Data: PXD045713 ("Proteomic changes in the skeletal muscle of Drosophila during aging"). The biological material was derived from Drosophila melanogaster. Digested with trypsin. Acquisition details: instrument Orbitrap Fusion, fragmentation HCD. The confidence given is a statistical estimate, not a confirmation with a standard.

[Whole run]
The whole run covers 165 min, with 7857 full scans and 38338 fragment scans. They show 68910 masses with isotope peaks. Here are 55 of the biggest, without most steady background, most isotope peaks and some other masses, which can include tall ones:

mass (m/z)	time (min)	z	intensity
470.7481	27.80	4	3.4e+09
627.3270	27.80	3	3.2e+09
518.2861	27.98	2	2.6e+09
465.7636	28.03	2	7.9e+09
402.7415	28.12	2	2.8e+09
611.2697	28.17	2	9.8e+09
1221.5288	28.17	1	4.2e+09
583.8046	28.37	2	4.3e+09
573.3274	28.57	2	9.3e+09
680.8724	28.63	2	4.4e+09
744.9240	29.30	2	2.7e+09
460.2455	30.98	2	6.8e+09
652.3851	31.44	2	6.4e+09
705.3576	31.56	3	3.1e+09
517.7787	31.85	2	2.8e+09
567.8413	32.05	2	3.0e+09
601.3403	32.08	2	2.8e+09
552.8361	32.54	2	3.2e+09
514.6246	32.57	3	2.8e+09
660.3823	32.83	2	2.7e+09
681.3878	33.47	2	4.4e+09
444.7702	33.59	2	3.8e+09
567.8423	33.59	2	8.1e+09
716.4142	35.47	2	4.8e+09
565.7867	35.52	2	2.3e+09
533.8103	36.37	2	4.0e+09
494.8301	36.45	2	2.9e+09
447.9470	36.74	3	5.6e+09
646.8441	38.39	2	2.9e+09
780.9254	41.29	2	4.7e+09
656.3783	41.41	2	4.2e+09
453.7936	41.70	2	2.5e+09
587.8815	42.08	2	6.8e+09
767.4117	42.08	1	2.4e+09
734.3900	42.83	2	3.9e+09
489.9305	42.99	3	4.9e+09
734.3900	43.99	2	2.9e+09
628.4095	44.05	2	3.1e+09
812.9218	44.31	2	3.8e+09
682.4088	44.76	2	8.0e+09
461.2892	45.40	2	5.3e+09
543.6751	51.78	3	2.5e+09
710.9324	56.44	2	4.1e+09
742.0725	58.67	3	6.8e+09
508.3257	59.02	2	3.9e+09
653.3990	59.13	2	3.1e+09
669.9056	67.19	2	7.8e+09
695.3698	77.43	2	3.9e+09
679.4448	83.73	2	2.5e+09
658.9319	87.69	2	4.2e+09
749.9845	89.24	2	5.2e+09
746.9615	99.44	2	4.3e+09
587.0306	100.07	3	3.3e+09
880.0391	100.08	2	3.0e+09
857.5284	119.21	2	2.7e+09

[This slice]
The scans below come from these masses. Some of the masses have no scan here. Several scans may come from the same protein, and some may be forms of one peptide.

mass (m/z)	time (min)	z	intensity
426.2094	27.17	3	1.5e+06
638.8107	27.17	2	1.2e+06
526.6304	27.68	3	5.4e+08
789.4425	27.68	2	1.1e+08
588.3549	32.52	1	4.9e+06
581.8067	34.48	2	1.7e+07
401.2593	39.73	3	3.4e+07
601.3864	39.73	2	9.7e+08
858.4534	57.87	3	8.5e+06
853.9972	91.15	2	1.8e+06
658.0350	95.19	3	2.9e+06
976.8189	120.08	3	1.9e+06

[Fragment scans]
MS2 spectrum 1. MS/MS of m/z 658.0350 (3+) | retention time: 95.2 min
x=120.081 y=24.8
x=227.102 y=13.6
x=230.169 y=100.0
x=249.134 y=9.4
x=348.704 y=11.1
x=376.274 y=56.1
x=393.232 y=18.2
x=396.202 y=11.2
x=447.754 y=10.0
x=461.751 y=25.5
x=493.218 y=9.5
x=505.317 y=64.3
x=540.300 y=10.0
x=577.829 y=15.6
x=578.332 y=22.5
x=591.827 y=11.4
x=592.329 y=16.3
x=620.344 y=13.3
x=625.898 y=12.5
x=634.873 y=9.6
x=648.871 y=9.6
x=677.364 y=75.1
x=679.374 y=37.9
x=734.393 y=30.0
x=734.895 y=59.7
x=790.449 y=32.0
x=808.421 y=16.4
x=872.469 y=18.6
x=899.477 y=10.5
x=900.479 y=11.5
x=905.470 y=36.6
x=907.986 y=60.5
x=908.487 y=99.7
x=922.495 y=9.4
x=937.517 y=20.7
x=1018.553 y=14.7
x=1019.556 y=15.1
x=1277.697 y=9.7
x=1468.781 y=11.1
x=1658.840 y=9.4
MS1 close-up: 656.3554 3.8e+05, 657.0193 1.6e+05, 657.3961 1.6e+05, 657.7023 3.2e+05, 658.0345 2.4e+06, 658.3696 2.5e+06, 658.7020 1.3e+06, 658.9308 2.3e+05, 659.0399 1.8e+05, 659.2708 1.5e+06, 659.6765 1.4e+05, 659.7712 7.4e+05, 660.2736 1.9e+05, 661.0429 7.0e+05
Proposed peptide: (tmt)-YFRPEIFLGDEK(tmt) [confident]
Ion assignments: cleaved tag 230.169, y4 677.364, y2 505.317, y1 376.274, b3-NH3 679.374, b5-NH3 905.470, y5 790.449, b10²⁺ 734.393, b5²⁺ 461.751, immonium F 120.081, y6 937.517, b1 393.232, b7²⁺+i 592.329, b6-NH3+i 1019.556, b6-NH3 1018.553, internal-PE 227.102, y3 620.344, b7²⁺ 591.827, b3²⁺ 348.704, b2 540.300, b5 922.495

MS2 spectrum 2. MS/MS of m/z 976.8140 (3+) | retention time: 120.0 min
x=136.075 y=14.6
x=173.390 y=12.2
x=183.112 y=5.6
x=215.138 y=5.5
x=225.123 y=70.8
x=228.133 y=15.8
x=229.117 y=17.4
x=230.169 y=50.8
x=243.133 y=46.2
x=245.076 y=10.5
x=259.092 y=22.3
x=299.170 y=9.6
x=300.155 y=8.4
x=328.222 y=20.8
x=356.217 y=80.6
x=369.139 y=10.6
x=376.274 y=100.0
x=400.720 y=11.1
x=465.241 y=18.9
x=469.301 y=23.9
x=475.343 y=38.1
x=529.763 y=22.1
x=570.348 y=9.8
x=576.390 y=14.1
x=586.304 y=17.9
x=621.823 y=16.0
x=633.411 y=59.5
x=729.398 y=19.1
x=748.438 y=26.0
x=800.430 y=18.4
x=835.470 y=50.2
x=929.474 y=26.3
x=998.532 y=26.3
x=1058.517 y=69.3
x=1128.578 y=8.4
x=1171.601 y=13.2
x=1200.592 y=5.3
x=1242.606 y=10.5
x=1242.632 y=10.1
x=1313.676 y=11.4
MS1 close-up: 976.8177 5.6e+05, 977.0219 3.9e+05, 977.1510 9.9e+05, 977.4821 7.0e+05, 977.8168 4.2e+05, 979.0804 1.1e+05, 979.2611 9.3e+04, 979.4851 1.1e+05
Proposed peptide: (ac)-SLLLTGNSASLSEEELDEYSDGTVK(tmt) [confident]
Ion assignments: y1 376.274, b3 356.217, b2-H2O 225.123, y4 633.411, cleaved tag 230.169, y6 835.470, b2 243.133, y2 475.343, y7 998.532, y5 748.438, b4 469.301, internal-EE 259.092, a3 328.222, internal-LD 229.117, immonium Y 136.075, y3 576.390, internal-DE 245.076, y9 1242.606, b5 570.348, a2 215.138

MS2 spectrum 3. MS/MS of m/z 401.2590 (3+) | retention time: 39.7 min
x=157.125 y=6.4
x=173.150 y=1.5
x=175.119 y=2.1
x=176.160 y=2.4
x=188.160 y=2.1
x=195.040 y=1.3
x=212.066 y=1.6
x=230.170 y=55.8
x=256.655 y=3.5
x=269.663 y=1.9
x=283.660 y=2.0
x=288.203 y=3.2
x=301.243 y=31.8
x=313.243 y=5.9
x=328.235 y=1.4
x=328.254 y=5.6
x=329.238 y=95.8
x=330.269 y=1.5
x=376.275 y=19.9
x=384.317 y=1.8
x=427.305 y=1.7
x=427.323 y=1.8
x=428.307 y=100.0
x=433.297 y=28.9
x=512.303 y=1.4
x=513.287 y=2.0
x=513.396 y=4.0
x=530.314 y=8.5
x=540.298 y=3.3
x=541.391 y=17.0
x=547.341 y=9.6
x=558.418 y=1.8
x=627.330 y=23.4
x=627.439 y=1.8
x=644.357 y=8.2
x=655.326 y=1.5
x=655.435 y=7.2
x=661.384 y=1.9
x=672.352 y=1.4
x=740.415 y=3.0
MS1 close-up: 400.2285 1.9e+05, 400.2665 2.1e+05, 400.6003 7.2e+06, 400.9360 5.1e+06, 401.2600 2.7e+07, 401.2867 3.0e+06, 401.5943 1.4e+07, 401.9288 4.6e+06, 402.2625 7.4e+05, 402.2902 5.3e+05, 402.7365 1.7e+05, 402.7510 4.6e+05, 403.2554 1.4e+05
Proposed peptide: (tmt)-VVINNGK(tmt) [confident]
Ion assignments: b2 428.307, b1 329.238, cleaved tag 230.170, a1 301.243, y2 433.297, y1 376.275, b3 541.391, y3 547.341, y3-NH3 530.314, y4-NH3 644.357, b4 655.435, a3 513.396, y4 661.384, a4 627.439

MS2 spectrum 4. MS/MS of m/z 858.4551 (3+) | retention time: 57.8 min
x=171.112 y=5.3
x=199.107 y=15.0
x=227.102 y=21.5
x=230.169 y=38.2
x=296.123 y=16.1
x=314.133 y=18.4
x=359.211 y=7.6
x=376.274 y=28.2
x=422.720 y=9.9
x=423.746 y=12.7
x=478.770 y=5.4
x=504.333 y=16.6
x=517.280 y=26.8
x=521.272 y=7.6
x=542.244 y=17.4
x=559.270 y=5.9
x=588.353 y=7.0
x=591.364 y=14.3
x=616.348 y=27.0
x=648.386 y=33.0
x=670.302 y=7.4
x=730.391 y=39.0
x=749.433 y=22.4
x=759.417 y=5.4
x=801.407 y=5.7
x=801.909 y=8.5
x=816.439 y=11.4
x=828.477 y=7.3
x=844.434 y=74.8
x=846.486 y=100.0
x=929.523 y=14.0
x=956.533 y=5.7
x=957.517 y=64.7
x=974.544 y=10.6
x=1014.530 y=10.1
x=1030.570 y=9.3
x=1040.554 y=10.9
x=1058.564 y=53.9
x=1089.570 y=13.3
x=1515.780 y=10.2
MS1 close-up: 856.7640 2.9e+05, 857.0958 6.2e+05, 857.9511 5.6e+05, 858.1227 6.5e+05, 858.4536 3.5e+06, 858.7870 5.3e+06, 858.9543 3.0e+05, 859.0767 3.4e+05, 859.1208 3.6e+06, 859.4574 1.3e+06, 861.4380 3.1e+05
Proposed peptide: (tmt)-EGTVNNLTPESLDQPTGSQK(tmt) [confident]
Ion assignments: y6 846.486, b6 844.434, b7 957.517, b8 1058.564, b5 730.391, cleaved tag 230.169, y4 648.386, y1 376.274, b4 616.348, b3 517.280, y5 749.433, internal-PE 227.102, internal-PES 314.133, internal-PESLD 542.244, y2 504.333, internal-PES-H2O 296.123, internal-TP 199.107, y3 591.364, a7 929.523, y8 1089.570, y6²⁺ 423.746, a6 816.439, b8-H2O 1040.554, y7 974.544, y12 1515.780, a8 1030.570, b1 359.211, internal-PESLDQ 670.302, y6-H2O 828.477, a4 588.353, y7-H2O 956.533, y7-H2O²⁺ 478.770, internal-TP-CO 171.112

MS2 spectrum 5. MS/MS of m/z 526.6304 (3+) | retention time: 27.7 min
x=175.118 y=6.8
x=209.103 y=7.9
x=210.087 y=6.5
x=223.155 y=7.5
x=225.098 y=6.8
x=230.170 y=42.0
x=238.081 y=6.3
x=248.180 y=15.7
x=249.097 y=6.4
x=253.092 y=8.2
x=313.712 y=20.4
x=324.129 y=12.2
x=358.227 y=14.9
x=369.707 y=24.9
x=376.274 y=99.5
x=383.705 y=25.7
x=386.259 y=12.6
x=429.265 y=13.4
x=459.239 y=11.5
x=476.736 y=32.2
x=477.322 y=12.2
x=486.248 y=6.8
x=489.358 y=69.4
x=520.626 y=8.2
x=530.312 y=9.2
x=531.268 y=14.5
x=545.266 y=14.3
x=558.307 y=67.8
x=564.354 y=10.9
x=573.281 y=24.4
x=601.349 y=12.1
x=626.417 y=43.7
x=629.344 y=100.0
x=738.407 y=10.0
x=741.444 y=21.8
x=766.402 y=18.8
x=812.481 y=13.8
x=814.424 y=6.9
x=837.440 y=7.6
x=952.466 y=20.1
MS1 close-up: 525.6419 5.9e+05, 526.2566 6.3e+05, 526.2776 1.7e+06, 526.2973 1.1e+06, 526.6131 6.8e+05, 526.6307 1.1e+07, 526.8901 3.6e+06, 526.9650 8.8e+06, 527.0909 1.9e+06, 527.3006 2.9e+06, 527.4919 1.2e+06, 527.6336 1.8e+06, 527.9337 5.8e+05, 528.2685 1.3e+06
Proposed peptide: (tmt)-QAEAHADHIK(tmt) [confident]
Ion assignments: b4 629.344, y1 376.274, y2 489.358, b3 558.307, y3 626.417, cleaved tag 230.170, b7²⁺ 476.736, b5²⁺ 383.705, y4 741.444, y3²⁺ 313.712, b7 952.466, b5 766.402, b1 358.227, b8²⁺ 545.266, y5 812.481, b2 429.265, internal-HAD 324.129, a4 601.349, a5 738.407, a3 530.312, precursor-H2O³⁺ 520.626, internal-DH 253.092, internal-AH 209.103, b6 837.440, internal-DH-CO 225.098

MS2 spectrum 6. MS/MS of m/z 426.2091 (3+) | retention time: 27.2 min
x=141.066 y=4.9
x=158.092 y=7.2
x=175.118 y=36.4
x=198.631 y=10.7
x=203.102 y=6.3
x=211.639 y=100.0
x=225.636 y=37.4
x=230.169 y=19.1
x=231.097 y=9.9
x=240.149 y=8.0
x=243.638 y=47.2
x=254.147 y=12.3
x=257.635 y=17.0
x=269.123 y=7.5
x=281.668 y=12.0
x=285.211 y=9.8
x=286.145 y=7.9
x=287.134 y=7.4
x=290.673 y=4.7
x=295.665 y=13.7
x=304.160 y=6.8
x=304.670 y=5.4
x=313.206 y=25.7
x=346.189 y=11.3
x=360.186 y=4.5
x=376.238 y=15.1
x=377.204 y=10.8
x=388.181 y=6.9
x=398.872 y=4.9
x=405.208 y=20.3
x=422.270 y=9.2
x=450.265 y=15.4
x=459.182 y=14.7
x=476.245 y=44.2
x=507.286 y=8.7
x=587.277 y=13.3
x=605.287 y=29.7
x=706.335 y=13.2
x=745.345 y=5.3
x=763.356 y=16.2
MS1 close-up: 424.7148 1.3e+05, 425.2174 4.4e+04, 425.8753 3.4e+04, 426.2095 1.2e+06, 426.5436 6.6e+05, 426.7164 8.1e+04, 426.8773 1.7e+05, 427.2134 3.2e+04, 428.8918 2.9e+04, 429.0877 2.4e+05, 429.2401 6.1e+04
Proposed peptide: (tmt)-M(ox)HGTEATER [confident]
Ion assignments: y4 476.245, y1 175.118, y5 605.287, y3 405.208, cleaved tag 230.169, b2²⁺ 257.635, y7 763.356, b2-CH4SO 450.265, y5-H2O 587.277, y6 706.335, b1 377.204, b3-CH4SO 507.286, b3²⁺ 286.145, y2-NH3 287.134, y1-NH3 158.092, y3-NH3 388.181, y2 304.160, y7-H2O 745.345

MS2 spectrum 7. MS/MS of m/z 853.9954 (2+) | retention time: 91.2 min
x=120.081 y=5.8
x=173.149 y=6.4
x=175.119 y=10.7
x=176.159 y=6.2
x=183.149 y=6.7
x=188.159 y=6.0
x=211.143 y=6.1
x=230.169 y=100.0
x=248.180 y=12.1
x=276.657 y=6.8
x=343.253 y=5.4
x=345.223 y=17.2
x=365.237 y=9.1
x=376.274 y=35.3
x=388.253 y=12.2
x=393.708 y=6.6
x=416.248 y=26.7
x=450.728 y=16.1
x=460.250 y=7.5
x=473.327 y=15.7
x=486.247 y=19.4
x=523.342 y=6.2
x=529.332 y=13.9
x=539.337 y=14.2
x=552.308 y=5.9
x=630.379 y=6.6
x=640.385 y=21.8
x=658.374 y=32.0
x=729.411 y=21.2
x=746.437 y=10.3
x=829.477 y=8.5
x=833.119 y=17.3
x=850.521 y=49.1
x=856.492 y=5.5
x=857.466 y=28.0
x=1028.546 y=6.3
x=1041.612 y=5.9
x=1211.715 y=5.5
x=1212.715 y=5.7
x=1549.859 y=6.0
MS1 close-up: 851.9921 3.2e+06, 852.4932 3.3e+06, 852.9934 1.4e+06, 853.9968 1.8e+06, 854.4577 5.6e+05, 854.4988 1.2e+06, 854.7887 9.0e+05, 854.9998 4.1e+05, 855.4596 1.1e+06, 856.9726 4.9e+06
Proposed peptide: (tmt)-WLEAQPITYK(tmt) [confident]
Ion assignments: cleaved tag 230.169, y5 850.521, y1 376.274, b3 658.374, b5 857.466, b1 416.248, y3 640.385, b4 729.411, y2 539.337, b2 529.332, a1 388.253, a5 829.477, internal-PI-CO 183.149, a3 630.379, internal-PI 211.143

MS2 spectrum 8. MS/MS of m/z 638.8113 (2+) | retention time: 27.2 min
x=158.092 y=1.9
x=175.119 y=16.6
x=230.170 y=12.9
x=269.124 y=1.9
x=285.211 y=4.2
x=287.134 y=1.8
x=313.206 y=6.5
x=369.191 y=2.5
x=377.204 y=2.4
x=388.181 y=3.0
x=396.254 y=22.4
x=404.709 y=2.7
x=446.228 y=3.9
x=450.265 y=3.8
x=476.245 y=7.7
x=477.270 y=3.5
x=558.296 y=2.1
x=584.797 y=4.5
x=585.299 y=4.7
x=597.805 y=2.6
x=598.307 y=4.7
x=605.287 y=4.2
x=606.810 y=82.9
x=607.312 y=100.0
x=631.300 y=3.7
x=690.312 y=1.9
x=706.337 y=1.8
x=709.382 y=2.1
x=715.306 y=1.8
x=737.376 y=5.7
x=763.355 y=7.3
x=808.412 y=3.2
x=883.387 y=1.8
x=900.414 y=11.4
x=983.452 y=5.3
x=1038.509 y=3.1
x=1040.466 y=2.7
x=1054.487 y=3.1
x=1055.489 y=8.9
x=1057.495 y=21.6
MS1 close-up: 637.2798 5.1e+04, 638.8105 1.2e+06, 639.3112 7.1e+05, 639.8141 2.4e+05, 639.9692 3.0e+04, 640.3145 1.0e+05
Same neutral mass as scan 6, at another charge and at about the same time. Shared peaks include scan 6's b1, y1, y4, y5, y6 and y7.
Proposed peptide: (tmt)-M(ox)HGTEATER [confident]
Ion assignments: precursor-CH4SO²⁺+i 607.312, precursor-CH4SO²⁺ 606.810, y1 175.119, cleaved tag 230.170, y8 900.414, y4 476.245, y7 763.355, b5-CH4SO 737.376, y5 605.287, b2-CH4SO 450.265, b6-CH4SO 808.412, b8-CH4SO 1038.509, y3-NH3 388.181, b1 377.204, y1-NH3 158.092, y8-NH3 883.387, y6 706.337, y2-NH3 287.134

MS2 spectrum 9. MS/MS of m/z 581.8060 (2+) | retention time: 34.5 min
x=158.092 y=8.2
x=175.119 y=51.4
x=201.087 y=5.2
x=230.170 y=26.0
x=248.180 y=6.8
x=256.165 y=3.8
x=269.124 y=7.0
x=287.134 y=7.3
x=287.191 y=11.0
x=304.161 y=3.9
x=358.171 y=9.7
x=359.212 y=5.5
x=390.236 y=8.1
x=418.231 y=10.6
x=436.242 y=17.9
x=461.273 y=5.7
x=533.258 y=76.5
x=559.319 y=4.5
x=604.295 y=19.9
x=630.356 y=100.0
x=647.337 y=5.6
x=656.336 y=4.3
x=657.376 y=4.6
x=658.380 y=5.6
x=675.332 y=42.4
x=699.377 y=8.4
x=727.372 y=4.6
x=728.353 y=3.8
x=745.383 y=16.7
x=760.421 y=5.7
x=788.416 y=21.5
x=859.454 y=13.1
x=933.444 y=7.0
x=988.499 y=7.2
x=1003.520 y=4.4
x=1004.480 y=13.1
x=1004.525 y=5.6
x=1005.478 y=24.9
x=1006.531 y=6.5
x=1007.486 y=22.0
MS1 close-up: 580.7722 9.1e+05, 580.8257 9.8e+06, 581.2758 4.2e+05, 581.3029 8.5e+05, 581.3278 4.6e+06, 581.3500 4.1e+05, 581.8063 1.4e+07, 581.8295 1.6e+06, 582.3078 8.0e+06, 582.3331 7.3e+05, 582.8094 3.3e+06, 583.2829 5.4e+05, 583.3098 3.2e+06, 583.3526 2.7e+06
Proposed peptide: (tmt)-GMDAALAER [confident]
Ion assignments: y6 630.356, b3 533.258, y1 175.119, b5 675.332, cleaved tag 230.170, b6 788.416, b4 604.295, y7 745.383, b7 859.454, b1 287.191, b2 418.231, y3-NH3 358.171, y1-NH3 158.092, a2 390.236, y2-NH3 287.134, b8 988.499, a6 760.421, a5 647.337, internal-AE 201.087, y7-H2O 727.372, y5 559.319, y2 304.161, internal-AAL 256.165, y7-NH3 728.353

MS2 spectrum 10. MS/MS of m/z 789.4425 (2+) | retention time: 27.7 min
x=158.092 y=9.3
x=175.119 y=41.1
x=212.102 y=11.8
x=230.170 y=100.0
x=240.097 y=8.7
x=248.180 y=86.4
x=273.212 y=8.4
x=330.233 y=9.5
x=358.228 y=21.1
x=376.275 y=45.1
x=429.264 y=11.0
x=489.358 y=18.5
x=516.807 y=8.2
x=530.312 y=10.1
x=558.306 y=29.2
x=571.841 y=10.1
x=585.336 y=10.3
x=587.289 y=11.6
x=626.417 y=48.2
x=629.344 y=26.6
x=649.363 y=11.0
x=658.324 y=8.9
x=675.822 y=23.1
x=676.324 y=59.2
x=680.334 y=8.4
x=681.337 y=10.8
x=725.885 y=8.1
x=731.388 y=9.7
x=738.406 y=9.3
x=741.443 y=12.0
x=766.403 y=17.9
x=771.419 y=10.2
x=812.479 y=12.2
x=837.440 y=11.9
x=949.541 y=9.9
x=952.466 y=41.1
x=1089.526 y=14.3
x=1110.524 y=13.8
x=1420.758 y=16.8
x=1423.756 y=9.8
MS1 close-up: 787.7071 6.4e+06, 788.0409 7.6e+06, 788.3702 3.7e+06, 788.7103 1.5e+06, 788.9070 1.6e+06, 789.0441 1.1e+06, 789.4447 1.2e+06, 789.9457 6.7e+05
Same neutral mass as scan 5, at another charge and at about the same time. Recurring here: scan 5's b5, b6, b7, y1, y2, y3, y4 and y5.
Proposed peptide: (tmt)-QAEAHADHIK(tmt) [confident]
Ion assignments: cleaved tag 230.170, y3 626.417, y1 376.275, b7 952.466, b3 558.306, b4 629.344, b1 358.228, y2 489.358, b5 766.403, b8 1089.526, y5 812.479, y4 741.443, b6 837.440, b2 429.264, a3 530.312, y6 949.541, a1 330.233, a5 738.406

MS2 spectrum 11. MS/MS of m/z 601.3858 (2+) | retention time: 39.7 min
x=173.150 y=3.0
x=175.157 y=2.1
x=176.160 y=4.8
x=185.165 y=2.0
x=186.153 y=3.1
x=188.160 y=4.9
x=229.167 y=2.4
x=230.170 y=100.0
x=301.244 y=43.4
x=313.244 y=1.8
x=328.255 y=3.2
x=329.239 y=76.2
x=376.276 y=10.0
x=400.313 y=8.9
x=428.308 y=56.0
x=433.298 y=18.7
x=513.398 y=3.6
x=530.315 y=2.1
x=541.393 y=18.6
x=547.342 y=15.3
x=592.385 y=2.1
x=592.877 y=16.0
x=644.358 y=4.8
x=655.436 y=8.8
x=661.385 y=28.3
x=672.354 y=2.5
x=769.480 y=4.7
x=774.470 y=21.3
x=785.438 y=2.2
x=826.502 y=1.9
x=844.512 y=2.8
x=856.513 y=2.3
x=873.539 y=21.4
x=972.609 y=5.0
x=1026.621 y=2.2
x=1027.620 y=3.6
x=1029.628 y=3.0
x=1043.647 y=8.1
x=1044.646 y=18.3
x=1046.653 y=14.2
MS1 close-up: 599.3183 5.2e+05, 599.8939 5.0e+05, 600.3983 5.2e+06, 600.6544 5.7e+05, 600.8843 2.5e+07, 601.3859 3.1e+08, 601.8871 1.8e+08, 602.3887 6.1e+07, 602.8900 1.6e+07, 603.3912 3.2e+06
The same neutral mass as scan 3, in a different charge state and at about the same time. Recurring here: that scan's b1, b2, b3, b4, y1, y2, y3 and y4.
Proposed peptide: (tmt)-VVINNGK(tmt) [confident]
Ion assignments: cleaved tag 230.170, b1 329.239, b2 428.308, a1 301.244, y4 661.385, y6 873.539, y5 774.470, y2 433.298, b3 541.393, precursor-NH3²⁺ 592.877, y3 547.342, y1 376.276, a2 400.313, b4 655.436, y4-NH3 644.358, b5 769.480, a3 513.398, y6-NH3 856.513, precursor-H2O²⁺ 592.385, y3-NH3 530.315, b6 826.502

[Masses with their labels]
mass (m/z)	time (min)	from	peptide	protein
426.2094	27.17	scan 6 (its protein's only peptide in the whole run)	(tmt)-M(ox)HGTEATER	FI23935p1 (T1W1L4) (rests on one peptide)
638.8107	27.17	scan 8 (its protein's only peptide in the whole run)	(tmt)-M(ox)HGTEATER	FI23935p1 (T1W1L4) (rests on one peptide)
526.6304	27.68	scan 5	(tmt)-QAEAHADHIK(tmt)	Mitofilin
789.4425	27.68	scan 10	(tmt)-QAEAHADHIK(tmt)	Mitofilin
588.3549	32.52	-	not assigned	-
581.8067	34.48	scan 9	(tmt)-GMDAALAER	Mitofilin
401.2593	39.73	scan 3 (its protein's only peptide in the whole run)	(tmt)-VVINNGK(tmt)	HINT1 (rests on one peptide)
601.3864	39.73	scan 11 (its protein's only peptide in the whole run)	(tmt)-VVINNGK(tmt)	HINT1 (rests on one peptide)
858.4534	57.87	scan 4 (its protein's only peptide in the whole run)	(tmt)-EGTVNNLTPESLDQPTGSQK(tmt)	Lnk (rests on one peptide)
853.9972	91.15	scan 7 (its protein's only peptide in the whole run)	(tmt)-WLEAQPITYK(tmt)	Gprk2 (rests on one peptide)
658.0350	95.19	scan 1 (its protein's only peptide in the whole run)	(tmt)-YFRPEIFLGDEK(tmt)	Ptp69D (rests on one peptide)
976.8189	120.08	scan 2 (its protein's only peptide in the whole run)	(ac)-SLLLTGNSASLSEEELDEYSDGTVK(tmt)	RH29536p (Q8IMQ8) (rests on one peptide)

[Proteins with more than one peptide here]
- Scans 5, 9 and 10: 2 peptides of MICOS complex subunit Mic60 (Mitofilin, P91928). These scans cover residues 474-483 and 525-533 of its 739 residues.